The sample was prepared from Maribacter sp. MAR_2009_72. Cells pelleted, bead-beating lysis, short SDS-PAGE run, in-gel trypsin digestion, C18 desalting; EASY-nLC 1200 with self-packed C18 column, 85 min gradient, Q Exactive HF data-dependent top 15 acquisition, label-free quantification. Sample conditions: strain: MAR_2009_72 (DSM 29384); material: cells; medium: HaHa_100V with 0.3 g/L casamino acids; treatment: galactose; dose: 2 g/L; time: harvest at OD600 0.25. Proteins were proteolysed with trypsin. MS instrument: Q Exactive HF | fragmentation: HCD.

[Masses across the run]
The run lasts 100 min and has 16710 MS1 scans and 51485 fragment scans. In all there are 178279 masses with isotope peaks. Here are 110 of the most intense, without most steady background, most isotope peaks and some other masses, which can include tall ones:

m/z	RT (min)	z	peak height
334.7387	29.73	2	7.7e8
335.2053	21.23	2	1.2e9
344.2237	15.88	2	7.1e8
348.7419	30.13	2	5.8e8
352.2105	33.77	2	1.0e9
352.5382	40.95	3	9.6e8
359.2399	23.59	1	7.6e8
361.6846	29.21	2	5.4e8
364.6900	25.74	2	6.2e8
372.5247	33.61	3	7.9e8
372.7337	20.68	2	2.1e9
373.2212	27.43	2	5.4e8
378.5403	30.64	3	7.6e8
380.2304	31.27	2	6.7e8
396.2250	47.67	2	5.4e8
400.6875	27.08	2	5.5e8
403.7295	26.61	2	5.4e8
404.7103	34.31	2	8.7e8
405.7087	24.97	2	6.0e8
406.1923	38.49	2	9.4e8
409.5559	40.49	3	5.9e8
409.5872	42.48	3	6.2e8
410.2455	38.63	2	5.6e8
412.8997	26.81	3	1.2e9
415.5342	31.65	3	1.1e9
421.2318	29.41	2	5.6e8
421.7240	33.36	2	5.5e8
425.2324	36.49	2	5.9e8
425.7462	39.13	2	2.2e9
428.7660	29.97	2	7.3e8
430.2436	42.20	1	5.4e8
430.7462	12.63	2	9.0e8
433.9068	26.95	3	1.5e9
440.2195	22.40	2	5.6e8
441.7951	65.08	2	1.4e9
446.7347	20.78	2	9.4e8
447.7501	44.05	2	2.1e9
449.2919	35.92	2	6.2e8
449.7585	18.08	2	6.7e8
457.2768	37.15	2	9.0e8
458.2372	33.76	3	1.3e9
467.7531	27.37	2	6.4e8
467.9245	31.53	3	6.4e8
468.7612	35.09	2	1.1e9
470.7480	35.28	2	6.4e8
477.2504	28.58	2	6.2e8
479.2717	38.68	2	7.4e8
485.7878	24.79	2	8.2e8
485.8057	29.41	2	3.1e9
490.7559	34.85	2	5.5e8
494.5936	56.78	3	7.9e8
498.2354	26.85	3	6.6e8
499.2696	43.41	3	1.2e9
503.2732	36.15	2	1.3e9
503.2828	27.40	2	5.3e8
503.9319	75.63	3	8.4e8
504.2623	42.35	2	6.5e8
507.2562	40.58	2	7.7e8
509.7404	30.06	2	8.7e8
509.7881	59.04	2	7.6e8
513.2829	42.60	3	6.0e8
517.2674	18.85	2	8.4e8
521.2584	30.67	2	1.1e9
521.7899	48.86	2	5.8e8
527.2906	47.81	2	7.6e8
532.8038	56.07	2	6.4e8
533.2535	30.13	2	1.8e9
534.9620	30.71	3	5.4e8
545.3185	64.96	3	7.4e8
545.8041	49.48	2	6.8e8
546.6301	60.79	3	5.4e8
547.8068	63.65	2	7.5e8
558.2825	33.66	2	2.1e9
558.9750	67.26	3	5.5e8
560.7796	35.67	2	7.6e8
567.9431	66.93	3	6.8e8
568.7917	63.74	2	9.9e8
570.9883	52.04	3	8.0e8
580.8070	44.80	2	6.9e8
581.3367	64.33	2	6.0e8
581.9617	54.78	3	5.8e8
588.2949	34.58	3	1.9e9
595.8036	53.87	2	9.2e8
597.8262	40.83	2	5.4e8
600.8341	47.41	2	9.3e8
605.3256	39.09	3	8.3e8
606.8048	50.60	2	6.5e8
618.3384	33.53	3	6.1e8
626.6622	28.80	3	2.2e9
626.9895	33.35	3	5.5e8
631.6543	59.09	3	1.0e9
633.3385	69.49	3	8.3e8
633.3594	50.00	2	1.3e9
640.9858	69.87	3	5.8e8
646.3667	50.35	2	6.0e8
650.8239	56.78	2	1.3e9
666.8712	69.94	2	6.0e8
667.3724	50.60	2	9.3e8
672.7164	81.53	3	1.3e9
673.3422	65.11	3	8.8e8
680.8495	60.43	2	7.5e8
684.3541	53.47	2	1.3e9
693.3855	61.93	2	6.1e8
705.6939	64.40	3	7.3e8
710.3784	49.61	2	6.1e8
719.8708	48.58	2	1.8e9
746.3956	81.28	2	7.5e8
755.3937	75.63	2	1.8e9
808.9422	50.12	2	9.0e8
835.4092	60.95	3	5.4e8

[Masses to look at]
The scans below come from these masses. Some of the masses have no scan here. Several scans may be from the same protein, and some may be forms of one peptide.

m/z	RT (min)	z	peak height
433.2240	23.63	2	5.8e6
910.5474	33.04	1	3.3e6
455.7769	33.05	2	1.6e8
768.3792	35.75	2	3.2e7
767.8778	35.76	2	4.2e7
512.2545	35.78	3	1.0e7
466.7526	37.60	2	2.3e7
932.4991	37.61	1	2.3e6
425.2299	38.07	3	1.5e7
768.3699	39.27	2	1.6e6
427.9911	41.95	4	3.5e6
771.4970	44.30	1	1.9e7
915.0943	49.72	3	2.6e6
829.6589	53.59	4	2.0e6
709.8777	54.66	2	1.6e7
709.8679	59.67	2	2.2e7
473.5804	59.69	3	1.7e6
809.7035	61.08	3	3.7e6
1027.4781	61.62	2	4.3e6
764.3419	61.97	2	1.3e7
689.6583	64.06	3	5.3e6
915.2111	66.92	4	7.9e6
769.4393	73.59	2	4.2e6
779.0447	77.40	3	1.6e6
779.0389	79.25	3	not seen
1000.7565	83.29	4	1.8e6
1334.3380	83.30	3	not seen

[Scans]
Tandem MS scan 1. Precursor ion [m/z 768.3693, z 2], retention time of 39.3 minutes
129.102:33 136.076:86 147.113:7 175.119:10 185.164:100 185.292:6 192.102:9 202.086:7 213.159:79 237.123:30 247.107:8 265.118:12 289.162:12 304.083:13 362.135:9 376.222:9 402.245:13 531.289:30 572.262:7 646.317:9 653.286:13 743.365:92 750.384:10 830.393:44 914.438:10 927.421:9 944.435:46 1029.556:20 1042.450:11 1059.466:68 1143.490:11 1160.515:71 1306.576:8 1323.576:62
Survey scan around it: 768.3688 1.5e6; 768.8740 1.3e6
Identified fragments:
175.119 y1
289.162 y2
402.245 y3
531.289 y4
646.317 y5
743.365 y6
830.393 y7
944.435 y8
1059.466 y9
1160.515 y10
1323.576 y11
213.159 b2
376.222 b3
927.421 y8-NH3
1042.450 y9-NH3
1143.490 y10-NH3
653.286 y11-H2O^2
185.164 a2
237.123 int. YT-CO
247.107 int. YT-H2O
265.118 int. YT
136.076 imm Y
Candidates:
#1 LVYTN[Deamidated]NSPDELNR (confidence 95%)

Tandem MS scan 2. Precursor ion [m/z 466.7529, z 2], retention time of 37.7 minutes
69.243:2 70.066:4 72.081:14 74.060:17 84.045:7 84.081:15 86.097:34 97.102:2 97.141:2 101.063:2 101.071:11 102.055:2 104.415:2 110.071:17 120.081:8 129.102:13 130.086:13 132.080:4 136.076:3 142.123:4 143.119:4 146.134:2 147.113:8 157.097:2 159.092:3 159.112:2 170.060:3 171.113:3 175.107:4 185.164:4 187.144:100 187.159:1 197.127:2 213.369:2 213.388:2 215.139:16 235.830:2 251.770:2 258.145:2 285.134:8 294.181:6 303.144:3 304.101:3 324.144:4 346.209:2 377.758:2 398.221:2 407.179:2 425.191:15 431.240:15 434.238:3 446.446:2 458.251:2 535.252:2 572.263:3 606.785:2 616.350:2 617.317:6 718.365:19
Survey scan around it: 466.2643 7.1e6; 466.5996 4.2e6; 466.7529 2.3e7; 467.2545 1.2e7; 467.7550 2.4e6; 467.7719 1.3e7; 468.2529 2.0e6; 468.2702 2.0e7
Identified fragments:
147.113 y1
294.181 y2
431.240 y3
617.317 y4
718.365 y5
215.139 b2
129.102 y1-H2O
130.086 y1-NH3
197.127 b2-H2O
74.060 a1
187.144 a2
285.134 int. HF
324.144 int. WH
407.179 int. TWH-H2O
425.191 int. TWH
572.263 int. TWHF
84.081 imm K-NH3
86.097 imm L/I
110.071 imm H
120.081 imm F
159.092 imm W
Candidates:
#1 TLTWHFK (confidence 99%)

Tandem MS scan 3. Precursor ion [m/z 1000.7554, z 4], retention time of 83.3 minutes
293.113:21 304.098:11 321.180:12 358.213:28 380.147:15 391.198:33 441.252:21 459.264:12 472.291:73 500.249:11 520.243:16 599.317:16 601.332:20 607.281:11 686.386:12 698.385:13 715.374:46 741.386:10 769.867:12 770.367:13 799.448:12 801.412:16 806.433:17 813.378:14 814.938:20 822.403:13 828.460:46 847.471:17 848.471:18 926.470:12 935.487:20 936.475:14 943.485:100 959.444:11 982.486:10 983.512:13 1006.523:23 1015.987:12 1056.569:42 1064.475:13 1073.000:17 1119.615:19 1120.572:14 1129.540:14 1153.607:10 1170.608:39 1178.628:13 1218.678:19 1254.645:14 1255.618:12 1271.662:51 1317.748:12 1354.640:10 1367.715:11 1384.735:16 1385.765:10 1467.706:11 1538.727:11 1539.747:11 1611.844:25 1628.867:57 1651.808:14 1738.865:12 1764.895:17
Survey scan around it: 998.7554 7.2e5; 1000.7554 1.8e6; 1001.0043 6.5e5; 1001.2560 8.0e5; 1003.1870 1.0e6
Identified fragments:
472.291 y4
601.332 y5
715.374 y6
828.460 y7
943.485 y8
1056.569 y9
1170.608 y10
1271.662 y11
1384.735 y12
1628.867 y14
814.938 y14^2
391.198 b3
520.243 b4
607.281 b5
1073.000 b19^2
1129.540 b20^2
358.213 y3-NH3
926.470 y8-NH3
1254.645 y11-NH3
1367.715 y12-NH3
1611.844 y14-NH3
806.433 y14-NH3^2
1064.475 b19-NH3^2
293.113 int. YE
380.147 int. YES
459.264 int. PFLT
686.386 int. PFLTNL
Candidates:
#1 NIYESPNFDELSEDHAVLAIIPFLTNLDLNEPISR via the M+1 peak (confidence 90%)

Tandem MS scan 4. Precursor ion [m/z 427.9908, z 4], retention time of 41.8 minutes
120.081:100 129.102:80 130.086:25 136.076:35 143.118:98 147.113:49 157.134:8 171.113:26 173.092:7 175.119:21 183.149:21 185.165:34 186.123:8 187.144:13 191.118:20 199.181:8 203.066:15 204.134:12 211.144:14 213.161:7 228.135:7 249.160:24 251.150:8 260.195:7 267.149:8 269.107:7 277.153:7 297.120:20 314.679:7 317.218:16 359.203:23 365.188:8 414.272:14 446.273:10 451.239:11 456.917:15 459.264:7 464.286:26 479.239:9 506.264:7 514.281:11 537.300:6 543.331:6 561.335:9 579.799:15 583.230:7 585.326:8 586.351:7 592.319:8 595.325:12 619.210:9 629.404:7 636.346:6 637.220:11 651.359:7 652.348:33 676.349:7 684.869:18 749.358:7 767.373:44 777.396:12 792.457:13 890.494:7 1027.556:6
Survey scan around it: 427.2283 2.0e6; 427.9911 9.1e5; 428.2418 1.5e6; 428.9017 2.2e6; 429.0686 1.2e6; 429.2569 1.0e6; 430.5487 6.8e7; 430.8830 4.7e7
Identified fragments:
147.113 y1
890.494 y8
1027.556 y9
514.281 y9^2
579.799 y10^2
636.346 y11^2
684.869 y12^2
456.917 y12^3
171.113 b2
228.135 b3
129.102 y1-H2O
130.086 y1-NH3
676.349 y12-NH3^2
143.118 a2
Candidates:
#1 AVGLPIMHLDNTATKK (confidence 99%)

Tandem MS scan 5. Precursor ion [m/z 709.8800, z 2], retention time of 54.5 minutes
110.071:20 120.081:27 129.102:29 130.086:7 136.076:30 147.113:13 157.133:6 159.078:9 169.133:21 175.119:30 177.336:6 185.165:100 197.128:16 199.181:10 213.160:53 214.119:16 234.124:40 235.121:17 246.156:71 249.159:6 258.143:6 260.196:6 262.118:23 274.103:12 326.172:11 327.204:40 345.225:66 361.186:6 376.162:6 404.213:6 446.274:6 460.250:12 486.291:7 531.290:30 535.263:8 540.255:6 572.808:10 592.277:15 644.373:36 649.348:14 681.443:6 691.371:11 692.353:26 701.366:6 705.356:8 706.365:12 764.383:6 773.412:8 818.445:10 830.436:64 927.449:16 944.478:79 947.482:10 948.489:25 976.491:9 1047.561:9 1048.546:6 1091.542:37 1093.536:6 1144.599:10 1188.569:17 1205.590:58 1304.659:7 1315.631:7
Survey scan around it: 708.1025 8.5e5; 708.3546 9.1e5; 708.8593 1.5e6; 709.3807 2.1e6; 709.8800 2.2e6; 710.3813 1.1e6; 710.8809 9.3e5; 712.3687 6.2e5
Identified fragments:
175.119 y1
345.225 y3
460.250 y4
531.290 y5
644.373 y6
773.412 y7
830.436 y8
944.478 y9
1091.542 y10
1205.590 y11
1304.659 y12
213.160 b2
327.204 b3
927.449 y9-NH3
1188.569 y11-NH3
185.165 a2
214.119 int. VN
234.124 int. NF-CO
262.118 int. NF
361.186 int. VNF
376.162 int. NFN
120.081 imm F
Candidates:
#1 IVNFNGELADGLR via the M+1 peak (confidence 99%)

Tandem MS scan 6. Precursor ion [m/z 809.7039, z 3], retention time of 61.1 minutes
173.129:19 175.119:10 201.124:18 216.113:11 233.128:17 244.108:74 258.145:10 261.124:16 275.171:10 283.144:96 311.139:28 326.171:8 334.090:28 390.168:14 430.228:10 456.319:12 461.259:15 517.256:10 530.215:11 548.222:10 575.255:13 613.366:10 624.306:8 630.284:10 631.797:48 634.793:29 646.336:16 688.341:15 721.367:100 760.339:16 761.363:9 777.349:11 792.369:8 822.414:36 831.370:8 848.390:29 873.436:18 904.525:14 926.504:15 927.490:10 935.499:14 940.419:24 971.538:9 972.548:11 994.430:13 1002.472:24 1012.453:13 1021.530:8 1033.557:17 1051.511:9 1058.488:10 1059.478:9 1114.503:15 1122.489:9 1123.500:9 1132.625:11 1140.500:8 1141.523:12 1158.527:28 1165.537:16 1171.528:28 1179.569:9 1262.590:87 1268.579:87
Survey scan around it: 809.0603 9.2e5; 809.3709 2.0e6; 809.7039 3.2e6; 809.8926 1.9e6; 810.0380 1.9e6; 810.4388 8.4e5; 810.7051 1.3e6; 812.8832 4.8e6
Identified fragments: none made
Candidates: no confident match
Part of the spectrum fits: GWLPYEIENSPEGK [z=2] - b2 244.108, y4 430.228, y8 873.436, y9 1002.472, y10 1165.537, y11 1262.590

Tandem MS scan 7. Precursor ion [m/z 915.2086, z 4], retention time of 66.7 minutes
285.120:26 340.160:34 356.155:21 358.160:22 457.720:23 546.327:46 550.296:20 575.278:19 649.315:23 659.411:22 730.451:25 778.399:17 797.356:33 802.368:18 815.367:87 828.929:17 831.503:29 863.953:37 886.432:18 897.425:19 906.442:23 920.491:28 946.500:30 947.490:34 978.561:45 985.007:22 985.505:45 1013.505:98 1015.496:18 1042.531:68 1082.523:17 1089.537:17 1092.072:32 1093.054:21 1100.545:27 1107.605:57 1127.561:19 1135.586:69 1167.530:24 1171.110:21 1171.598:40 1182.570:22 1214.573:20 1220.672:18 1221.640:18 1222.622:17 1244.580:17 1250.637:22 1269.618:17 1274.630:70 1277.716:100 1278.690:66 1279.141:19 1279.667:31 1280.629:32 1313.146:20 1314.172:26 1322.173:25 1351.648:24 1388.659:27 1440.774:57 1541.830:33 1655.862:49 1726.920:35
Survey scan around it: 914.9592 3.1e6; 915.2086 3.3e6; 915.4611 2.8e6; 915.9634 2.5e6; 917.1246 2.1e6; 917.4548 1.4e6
Identified fragments: none made
Candidates: none found

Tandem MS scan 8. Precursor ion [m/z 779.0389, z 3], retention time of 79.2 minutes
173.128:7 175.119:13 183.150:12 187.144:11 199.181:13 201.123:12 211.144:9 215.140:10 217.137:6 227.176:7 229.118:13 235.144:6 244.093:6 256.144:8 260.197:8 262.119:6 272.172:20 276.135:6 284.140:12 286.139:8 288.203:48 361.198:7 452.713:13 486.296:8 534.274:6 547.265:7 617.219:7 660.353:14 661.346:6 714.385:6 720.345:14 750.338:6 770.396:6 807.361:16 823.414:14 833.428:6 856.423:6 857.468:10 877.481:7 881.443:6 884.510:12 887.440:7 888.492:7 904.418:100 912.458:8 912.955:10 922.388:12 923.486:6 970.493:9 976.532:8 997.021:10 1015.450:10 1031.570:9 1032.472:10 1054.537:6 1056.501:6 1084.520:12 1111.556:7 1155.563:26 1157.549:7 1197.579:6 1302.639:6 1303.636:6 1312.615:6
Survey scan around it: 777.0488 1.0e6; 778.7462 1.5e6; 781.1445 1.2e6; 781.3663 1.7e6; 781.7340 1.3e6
Identified fragments:
175.119 y1
288.203 y2
534.274 y4
750.338 y6
807.361 y7
904.418 y8
452.713 y8^2
1032.472 y9
547.265 b4
660.353 b5
823.414 b6
970.493 b7
1084.520 b8
1155.563 b9
1302.639 b10
1015.450 y9-NH3
235.144 a2
201.123 int. DI-CO
229.118 int. DI
262.119 int. FN
276.135 int. FQ
617.219 int. PGSEMD
1303.636 b10 iso1
Candidates:
#1 VYFHLYFNAFQPGSEMDIR via the M+1 peak (confidence 99%)

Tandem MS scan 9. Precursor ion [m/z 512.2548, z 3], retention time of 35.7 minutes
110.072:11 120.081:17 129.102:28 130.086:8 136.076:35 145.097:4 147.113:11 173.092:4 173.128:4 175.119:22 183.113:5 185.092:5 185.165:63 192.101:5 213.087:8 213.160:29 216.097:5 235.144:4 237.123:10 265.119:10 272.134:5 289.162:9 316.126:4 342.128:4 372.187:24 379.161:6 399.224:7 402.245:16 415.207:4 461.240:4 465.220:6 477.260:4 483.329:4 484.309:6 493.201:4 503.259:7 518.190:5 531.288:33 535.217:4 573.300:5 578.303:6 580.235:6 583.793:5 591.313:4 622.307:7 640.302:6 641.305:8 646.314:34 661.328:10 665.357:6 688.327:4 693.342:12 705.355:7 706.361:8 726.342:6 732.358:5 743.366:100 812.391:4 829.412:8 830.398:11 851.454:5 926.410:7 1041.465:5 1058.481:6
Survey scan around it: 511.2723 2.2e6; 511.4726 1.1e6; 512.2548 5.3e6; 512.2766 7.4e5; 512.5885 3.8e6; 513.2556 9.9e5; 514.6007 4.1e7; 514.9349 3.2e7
Relative to scan 1, this peptide measures about 0.98 Da lighter. Recurring here: that scan's b2, y1, y2, y3, y4, y5, y6 and y7. Moved by the same mass: that scan's y9 to 1058.481.
Identified fragments:
175.119 y1
289.162 y2
402.245 y3
531.288 y4
646.314 y5
743.366 y6
372.187 y6^2
830.398 y7
1058.481 y9
213.160 b2
591.313 b5
705.355 b6
272.134 y2-NH3
726.342 y6-NH3
812.391 y7-H2O
1041.465 y9-NH3
573.300 b5-H2O
688.327 b6-NH3
185.165 a2
185.092 int. SP
213.087 int. PD
216.097 int. TN
237.123 int. YT-CO
265.119 int. YT
316.126 int. NNS
342.128 int. PDE
379.161 int. YTN
493.201 int. YTNN
136.076 imm Y
Candidates:
#1 LVYTNNSPDELNR (confidence 99%)

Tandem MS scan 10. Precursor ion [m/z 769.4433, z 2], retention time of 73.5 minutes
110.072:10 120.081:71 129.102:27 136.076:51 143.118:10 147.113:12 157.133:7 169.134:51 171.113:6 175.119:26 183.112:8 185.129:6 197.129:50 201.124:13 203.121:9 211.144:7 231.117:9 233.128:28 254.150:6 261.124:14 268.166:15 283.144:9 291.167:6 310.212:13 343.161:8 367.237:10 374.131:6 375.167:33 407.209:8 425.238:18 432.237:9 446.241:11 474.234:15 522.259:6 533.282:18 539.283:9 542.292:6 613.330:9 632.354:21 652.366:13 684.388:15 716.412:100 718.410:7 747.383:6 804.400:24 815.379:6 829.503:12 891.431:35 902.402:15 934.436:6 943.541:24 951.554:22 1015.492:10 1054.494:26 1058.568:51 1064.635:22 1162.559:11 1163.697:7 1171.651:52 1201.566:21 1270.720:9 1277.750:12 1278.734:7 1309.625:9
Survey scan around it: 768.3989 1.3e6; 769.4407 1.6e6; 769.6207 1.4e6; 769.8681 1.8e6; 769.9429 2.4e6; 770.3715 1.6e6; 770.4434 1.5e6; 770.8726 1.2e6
Identified fragments:
175.119 y1
407.209 y3
716.412 y6
829.503 y7
943.541 y8
1058.568 y9
1171.651 y10
1270.720 y11
684.388 y12^2
171.113 b2
268.166 b3
367.237 b4
143.118 a2
310.212 int. LPV
343.161 int. IDN
425.238 int. PVID
539.283 int. PVIDN
652.366 int. PVIDNI
Candidates:
#1 GLPVIDNIPIVTMR (confidence 99%)

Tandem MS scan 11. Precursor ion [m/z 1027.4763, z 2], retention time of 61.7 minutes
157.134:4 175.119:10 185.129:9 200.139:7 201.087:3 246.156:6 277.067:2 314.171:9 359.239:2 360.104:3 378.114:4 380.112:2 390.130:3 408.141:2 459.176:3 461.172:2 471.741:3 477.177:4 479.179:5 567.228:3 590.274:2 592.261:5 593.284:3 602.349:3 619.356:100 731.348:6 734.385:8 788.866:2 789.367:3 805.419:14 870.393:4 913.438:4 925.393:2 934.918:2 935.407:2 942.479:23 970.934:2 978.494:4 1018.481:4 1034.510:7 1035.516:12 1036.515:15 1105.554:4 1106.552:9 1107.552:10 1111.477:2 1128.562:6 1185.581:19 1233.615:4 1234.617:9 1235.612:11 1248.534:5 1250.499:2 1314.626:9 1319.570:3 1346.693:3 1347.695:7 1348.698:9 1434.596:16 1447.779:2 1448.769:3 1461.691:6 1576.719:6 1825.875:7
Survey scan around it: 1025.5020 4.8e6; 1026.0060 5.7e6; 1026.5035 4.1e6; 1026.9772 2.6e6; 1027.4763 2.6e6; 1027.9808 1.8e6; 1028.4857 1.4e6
Identified fragments:
175.119 y1
246.156 y2
359.239 y3
619.356 y5
734.385 y6
805.419 y7
942.479 y8
471.741 y8^2
1128.562 y9
1185.581 y10
1314.626 y11
1461.691 y12
731.348 y12^2
1576.719 y13
788.866 y13^2
870.393 y14^2
934.918 y15^2
185.129 b2
314.171 b3
592.261 b5
925.393 b8
1111.477 b9
1248.534 b10
1319.570 b11
1434.596 b12
157.134 a2
201.087 int. AE
390.130 int. EYD-H2O
408.141 int. EYD
479.179 int. AEYD
789.367 y13^2 iso1
Candidates:
#1 LAEYDFEGWHADPYIAR via the M+1 peak (confidence 99%)

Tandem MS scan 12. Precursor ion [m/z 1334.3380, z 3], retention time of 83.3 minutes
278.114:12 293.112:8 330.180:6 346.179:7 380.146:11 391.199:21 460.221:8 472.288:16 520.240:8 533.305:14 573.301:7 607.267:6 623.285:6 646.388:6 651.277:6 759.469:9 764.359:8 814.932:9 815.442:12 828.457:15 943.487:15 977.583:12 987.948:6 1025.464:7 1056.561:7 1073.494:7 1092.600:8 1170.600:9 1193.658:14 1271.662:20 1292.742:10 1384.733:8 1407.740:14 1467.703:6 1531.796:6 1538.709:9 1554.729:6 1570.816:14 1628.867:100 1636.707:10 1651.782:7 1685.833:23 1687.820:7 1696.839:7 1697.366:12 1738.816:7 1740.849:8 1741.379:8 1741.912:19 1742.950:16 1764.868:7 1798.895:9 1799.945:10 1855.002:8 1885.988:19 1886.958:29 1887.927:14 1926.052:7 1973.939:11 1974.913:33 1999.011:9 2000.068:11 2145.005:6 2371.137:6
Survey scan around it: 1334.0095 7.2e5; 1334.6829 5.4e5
Identified fragments:
472.288 y4
828.457 y7
943.487 y8
1056.561 y9
1170.600 y10
1271.662 y11
1384.733 y12
1531.796 y13
1628.867 y14
814.932 y14^2
1855.002 y16
1926.052 y17
1697.366 y30^2
1740.849 y31^2
1886.958 y33^2
391.199 b3
520.240 b4
607.267 b5
1073.494 b19^2
1764.868 b31^2
293.112 int. YE
380.146 int. YES
573.301 int. PFLTN
Candidates:
#1 NIYESPN[Deamidated]FDELSEDHAVLAIIPFLTNLDLNEPISR via the M+1 peak (confidence 60%)
#2 NIYESPNFDELSEDHAVLAIIPFLTNLDLNEPISR via the M+2 peak (confidence 30%)
The extra dalton could be deamidation or an isotope peak.

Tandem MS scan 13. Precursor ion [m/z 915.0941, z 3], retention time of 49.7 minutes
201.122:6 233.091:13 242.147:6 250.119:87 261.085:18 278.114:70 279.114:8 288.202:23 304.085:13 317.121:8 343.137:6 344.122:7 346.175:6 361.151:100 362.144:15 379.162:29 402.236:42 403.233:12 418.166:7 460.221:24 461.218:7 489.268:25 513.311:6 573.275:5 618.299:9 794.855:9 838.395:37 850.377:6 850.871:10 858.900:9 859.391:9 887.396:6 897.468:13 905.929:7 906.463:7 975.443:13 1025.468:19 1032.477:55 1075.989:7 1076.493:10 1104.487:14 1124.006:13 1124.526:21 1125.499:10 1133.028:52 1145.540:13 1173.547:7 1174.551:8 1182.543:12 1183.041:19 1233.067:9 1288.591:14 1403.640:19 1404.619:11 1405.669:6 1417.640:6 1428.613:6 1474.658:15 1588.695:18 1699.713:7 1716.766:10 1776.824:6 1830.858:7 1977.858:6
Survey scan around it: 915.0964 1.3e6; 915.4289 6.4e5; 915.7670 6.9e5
Identified fragments:
402.236 y4
1288.591 y12
1403.640 y13
1474.658 y14
1588.695 y15
794.855 y15^2
1716.766 y16
858.900 y16^2
1025.468 y19^2
1075.989 y20^2
1104.487 y21^2
1133.028 y22^2
1182.543 y23^2
1233.067 y24^2
1699.713 y16-NH3
850.377 y16-NH3^2
1124.006 y22-H2O^2
1173.547 y23-H2O^2
261.085 b2-H2O
850.871 y16-NH3^2 iso1
1076.493 y20^2 iso1
1183.041 y23^2 iso1
Candidates:
#1 DYTVGGTGYLQNADEIGHGYETPGTK (confidence 90%)

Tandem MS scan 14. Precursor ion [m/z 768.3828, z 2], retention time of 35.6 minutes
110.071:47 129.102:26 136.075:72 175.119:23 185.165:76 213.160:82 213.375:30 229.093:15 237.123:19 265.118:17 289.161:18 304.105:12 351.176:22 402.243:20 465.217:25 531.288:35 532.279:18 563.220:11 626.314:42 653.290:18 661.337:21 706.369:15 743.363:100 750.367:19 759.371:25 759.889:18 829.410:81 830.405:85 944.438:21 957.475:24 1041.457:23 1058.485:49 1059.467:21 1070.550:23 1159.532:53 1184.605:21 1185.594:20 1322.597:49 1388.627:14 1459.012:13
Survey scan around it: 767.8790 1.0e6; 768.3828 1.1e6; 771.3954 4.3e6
Identified fragments:
175.119 y1
289.161 y2
402.243 y3
531.288 y4
743.363 y6
830.405 y7
944.438 y8
1058.485 y9
1159.532 y10
1322.597 y11
213.160 b2
1041.457 y9-NH3
653.290 y11-NH3^2
185.165 a2
759.371 p-NH3^2
229.093 int. NN
237.123 int. YT-CO
265.118 int. YT
136.075 imm Y
Candidates:
#1 LVYTNNSPDELNR via the M+1 peak (confidence 99%)

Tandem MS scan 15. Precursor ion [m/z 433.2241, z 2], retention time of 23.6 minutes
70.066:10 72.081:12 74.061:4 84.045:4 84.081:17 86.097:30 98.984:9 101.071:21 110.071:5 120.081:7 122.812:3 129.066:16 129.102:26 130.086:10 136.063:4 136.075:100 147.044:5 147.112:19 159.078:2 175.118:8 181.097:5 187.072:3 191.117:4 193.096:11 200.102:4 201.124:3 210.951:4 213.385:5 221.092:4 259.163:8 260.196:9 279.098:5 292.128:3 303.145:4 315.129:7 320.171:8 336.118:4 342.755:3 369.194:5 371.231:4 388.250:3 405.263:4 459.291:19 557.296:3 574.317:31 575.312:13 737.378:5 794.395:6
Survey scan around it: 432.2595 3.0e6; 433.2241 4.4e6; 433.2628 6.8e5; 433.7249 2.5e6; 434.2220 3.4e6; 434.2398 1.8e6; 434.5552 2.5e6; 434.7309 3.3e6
Identified fragments:
147.112 y1
260.196 y2
388.250 y3
459.291 y4
574.317 y5
737.378 y6
369.194 y6^2
794.395 y7
129.066 b2
292.128 b3
129.102 y1-H2O
130.086 y1-NH3
371.231 y3-NH3
557.296 y5-NH3
101.071 a2
187.072 int. DA
193.096 int. GY-CO
200.102 int. AQ
221.092 int. GY
279.098 int. YD
315.129 int. DAQ
336.118 int. GYD
84.045 imm Q-NH3
84.081 imm K-NH3
86.097 imm L/I
136.075 imm Y
Candidates:
#1 AGYDAQLK (confidence 99%)

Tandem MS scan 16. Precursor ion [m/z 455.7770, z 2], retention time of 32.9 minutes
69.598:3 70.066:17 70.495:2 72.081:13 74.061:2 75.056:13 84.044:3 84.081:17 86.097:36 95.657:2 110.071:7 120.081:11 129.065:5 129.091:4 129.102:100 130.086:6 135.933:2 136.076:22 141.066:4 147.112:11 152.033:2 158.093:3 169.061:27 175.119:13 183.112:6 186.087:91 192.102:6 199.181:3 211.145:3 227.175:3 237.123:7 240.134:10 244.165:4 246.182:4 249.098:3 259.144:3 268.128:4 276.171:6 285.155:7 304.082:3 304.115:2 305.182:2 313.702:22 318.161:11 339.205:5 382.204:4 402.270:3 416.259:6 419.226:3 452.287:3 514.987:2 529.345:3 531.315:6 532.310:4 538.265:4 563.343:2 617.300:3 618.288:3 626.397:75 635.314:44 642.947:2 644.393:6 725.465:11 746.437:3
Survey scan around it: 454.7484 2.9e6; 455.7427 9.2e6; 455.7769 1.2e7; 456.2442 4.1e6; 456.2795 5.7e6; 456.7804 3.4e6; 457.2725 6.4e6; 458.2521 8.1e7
Identified fragments:
175.119 y1
416.259 y3
529.345 y4
626.397 y5
313.702 y5^2
725.465 y6
186.087 b2
285.155 b3
382.204 b4
169.061 b2-NH3
268.128 b3-NH3
158.093 a2
211.145 int. PL
339.205 int. PLQ
452.287 int. PLQI
70.066 imm P
72.081 imm V
84.044 imm Q-NH3
86.097 imm L/I
Candidates:
#1 GQVPLQIR (confidence 99%)

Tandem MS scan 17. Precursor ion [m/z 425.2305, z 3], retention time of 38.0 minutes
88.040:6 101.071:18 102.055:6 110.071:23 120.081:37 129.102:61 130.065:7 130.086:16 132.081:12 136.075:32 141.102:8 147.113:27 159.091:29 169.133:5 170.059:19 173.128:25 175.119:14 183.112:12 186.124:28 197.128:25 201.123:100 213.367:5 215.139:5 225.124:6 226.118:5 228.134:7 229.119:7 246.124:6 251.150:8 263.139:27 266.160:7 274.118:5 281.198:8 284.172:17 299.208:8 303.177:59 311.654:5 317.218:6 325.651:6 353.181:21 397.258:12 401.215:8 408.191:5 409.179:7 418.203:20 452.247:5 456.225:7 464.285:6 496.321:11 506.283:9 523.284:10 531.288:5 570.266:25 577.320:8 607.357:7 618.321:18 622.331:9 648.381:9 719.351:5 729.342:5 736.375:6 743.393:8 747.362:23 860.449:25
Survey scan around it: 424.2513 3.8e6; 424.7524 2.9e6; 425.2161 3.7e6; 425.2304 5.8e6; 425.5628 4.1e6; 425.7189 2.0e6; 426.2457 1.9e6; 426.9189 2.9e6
Identified fragments:
175.119 y1
303.177 y2
418.203 y3
531.288 y4
618.321 y5
747.362 y6
860.449 y7
523.284 y9^2
229.119 b2
743.393 b7
88.040 a1
201.123 a2
299.208 int. LGK
101.071 imm Q
102.055 imm E
Candidates:
#1 DLGKIESIDQR (confidence 99%)

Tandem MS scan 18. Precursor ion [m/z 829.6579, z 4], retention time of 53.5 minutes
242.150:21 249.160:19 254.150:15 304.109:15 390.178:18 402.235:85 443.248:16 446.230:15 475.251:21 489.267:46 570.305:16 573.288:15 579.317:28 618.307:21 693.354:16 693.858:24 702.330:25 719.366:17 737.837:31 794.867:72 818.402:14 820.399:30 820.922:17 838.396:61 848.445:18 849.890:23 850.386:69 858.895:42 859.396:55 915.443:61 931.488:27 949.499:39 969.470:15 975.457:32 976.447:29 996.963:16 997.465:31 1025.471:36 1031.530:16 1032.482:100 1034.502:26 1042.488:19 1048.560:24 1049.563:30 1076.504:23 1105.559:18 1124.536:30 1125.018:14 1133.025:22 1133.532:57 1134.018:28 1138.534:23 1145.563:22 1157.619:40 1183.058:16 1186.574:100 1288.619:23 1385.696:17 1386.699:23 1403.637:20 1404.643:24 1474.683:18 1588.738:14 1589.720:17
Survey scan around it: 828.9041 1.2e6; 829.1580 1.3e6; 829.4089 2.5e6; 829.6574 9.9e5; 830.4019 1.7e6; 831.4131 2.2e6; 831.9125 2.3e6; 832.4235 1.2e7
Identified fragments:
402.235 y4
1288.619 y12
1403.637 y13
702.330 y13^2
1474.683 y14
737.837 y14^2
1588.738 y15
794.867 y15^2
858.895 y16^2
915.443 y17^2
996.963 y18^2
1025.471 y19^2
1133.025 y22^2
443.248 b4
1049.563 b9
849.890 y16-H2O^2
850.386 y16-NH3^2
1031.530 b9-H2O
1145.563 b11-H2O
573.288 b11-H2O^2
859.396 y16^2 iso1
997.465 y18^2 iso1
1133.532 y22^2 iso1
1404.643 y13 iso1
Candidates:
#1 LTIDKDYTVGGTGYLQNADEIGHGYETPGTK via the M+2 peak (confidence 90%)

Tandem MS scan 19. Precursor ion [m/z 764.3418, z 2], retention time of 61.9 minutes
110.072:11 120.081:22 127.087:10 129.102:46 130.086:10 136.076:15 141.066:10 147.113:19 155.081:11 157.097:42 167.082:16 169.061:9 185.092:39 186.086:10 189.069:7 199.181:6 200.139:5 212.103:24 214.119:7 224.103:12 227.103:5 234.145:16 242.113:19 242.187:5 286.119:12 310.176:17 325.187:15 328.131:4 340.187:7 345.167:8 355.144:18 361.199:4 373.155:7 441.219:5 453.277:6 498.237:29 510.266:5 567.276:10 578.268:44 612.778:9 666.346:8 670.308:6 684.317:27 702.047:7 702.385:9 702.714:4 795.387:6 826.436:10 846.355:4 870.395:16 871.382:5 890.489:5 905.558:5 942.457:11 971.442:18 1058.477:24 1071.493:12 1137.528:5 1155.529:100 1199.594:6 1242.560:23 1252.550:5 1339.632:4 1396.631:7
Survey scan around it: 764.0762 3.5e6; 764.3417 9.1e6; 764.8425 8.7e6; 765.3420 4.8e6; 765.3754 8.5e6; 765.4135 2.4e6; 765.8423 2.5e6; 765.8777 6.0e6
Identified fragments:
147.113 y1
310.176 y2
441.219 y3
498.237 y4
684.317 y5
870.395 y6
971.442 y7
1058.477 y8
1155.529 y9
578.268 y9^2
1242.560 y10
670.308 y11^2
1396.631 y12
189.069 b2
286.119 b3
373.155 b4
129.102 y1-H2O
130.086 y1-NH3
1137.528 y9-H2O
612.778 y10-H2O^2
355.144 b4-H2O
127.087 int. GP-CO
155.081 int. GP
157.097 int. PS-CO
167.082 int. PS-H2O
185.092 int. PS
224.103 int. GPS-H2O
242.113 int. GPS
136.076 imm Y
Candidates:
#1 MGPSPSTWWGMYK (confidence 99%)

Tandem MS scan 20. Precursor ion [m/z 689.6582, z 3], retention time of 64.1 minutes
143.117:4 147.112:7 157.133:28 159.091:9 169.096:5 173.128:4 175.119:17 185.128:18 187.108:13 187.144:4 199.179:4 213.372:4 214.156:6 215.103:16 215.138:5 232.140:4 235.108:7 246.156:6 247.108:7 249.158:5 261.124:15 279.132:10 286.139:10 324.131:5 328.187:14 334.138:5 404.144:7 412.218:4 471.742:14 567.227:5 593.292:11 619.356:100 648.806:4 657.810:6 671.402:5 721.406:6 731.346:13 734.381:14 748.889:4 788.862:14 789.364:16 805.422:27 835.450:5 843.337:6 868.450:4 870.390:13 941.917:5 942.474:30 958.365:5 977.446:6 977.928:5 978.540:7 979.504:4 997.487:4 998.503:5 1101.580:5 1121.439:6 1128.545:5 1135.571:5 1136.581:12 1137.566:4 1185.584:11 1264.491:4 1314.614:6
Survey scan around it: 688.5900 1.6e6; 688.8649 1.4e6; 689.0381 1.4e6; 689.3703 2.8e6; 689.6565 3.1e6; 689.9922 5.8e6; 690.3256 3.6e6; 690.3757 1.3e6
Identified fragments:
175.119 y1
246.156 y2
619.356 y5
734.381 y6
805.422 y7
942.474 y8
471.742 y8^2
1128.545 y9
1185.584 y10
593.292 y10^2
1314.614 y11
657.810 y11^2
731.346 y12^2
788.862 y13^2
870.390 y14^2
941.917 y15^2
977.446 y16^2
185.128 b2
328.187 b3
648.806 y11-H2O^2
157.133 a2
187.108 int. AE[Methyl]-CO
215.103 int. AE[Methyl]
261.124 int. PY
324.131 int. HAD
334.138 int. FEG
159.091 imm W
789.364 y13^2 iso1
Candidates:
#1 LAE[Methyl]YDFEGWHADPYIAR (confidence 90%)

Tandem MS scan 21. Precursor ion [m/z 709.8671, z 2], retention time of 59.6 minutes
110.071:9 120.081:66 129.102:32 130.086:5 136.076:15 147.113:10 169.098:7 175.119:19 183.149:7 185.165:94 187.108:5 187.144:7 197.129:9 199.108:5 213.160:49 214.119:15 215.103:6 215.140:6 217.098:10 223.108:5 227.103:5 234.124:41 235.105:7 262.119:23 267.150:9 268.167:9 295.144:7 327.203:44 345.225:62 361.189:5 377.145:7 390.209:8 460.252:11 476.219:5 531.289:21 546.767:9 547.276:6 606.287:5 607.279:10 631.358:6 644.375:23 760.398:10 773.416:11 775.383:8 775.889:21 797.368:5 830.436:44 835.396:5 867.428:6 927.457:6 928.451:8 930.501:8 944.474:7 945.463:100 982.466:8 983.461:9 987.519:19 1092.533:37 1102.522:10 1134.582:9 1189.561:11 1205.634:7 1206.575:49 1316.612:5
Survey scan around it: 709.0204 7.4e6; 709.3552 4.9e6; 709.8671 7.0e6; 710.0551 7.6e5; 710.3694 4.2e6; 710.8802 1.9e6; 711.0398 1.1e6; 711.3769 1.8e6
Identified fragments:
175.119 y1
345.225 y3
460.252 y4
531.289 y5
644.375 y6
773.416 y7
830.436 y8
945.463 y9
1092.533 y10
546.767 y10^2
1206.575 y11
213.160 b2
327.203 b3
927.457 y9-H2O
185.165 a2
214.119 int. VN
234.124 int. NF-CO
262.119 int. NF
361.189 int. VNF
377.145 int. NFN[Deamidated]
120.081 imm F
Candidates:
#1 IVNFN[Deamidated]GELADGLR (confidence 99%)

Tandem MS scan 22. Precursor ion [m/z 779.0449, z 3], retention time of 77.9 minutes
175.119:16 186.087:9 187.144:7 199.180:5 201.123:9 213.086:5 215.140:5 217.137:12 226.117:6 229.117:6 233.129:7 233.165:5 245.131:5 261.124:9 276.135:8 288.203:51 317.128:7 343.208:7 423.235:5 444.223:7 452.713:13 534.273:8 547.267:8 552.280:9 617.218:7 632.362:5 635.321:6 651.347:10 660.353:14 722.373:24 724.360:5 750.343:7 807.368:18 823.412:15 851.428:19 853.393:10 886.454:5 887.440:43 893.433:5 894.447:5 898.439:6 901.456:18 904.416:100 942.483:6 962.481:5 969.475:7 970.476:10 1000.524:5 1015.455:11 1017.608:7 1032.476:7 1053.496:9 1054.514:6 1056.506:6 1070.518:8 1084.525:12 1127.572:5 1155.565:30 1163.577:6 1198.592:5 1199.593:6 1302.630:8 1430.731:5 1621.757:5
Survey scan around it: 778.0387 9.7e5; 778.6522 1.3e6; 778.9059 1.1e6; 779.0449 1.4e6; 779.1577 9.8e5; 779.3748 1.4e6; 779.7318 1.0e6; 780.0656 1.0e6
Identified fragments:
175.119 y1
288.203 y2
534.273 y4
750.343 y6
807.368 y7
904.416 y8
452.713 y8^2
1032.476 y9
547.267 b4
660.353 b5
823.412 b6
970.476 b7
1084.525 b8
1155.565 b9
1302.630 b10
1015.455 y9-NH3
245.131 b2-H2O
942.483 a7
1127.572 a9
186.087 int. NA
201.123 int. DI-CO
226.117 int. QP
229.117 int. DI
276.135 int. FQ
444.223 int. AFQP
Candidates:
#1 VYFHLYFNAFQPGSEMDIR via the M+1 peak (confidence 99%)

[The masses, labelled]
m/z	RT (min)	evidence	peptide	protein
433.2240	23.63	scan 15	AGYDAQLK	-
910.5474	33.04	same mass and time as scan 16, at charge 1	GQVPLQIR	Peptidase family M1 (A0ABY0UXG9)
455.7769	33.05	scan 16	GQVPLQIR	Peptidase family M1 (A0ABY0UXG9)
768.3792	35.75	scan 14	LVYTNNSPDELNR via the M+1 peak	a variant or close relative of Peptidase family M1 (A0ABY0UXG9)
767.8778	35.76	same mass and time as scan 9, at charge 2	LVYTNNSPDELNR	a variant or close relative of Peptidase family M1 (A0ABY0UXG9)
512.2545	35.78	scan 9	LVYTNNSPDELNR	a variant or close relative of Peptidase family M1 (A0ABY0UXG9)
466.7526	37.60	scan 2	TLTWHFK	Peptidase family M1 (A0ABY0UXG9)
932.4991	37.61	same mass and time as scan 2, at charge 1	TLTWHFK	Peptidase family M1 (A0ABY0UXG9)
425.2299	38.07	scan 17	DLGKIESIDQR	-
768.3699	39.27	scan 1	LVYTN[Deamidated]NSPDELNR	a variant or close relative of Peptidase family M1 (A0ABY0UXG9)
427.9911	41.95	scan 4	AVGLPIMHLDNTATKK	-
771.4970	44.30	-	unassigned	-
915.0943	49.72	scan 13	DYTVGGTGYLQNADEIGHGYETPGTK	Peptidase family M1 (A0ABY0UXG9)
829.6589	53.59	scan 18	LTIDKDYTVGGTGYLQNADEIGHGYETPGTK via the M+2 peak	Peptidase family M1 (A0ABY0UXG9)
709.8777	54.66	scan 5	IVNFNGELADGLR via the M+1 peak	-
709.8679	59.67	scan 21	IVNFN[Deamidated]GELADGLR	-
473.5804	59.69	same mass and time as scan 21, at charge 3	IVNFN[Deamidated]GELADGLR	-
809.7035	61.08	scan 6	unassigned	-
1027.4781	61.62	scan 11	LAEYDFEGWHADPYIAR via the M+1 peak	Peptidase family M1 (A0ABY0UXG9)
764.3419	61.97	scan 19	MGPSPSTWWGMYK	-
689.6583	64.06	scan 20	LAE[Methyl]YDFEGWHADPYIAR	Peptidase family M1 (A0ABY0UXG9)
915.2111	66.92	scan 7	unassigned	-
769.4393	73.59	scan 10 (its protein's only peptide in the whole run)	GLPVIDNIPIVTMR	ABC transport system permease protein (A0ABY0UL48) (rests on one peptide)
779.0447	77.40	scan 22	VYFHLYFNAFQPGSEMDIR via the M+1 peak	Peptidase family M1 (A0ABY0UXG9)
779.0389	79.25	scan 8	VYFHLYFNAFQPGSEMDIR via the M+1 peak	Peptidase family M1 (A0ABY0UXG9)
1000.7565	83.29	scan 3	NIYESPNFDELSEDHAVLAIIPFLTNLDLNEPISR via the M+1 peak	-
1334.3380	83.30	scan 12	NIYESPN[Deamidated]FDELSEDHAVLAIIPFLTNLDLNEPISR via the M+1 peak (uncertain)	-

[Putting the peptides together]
- Scans 1, 2, 8, 9, 11, 13, 14, 16, 18, 20 and 22: 7 peptides of Peptidase family M1 (SAMN05192545_3434, A0ABY0UXG9, Maribacter dokdonensis) or of its close relatives.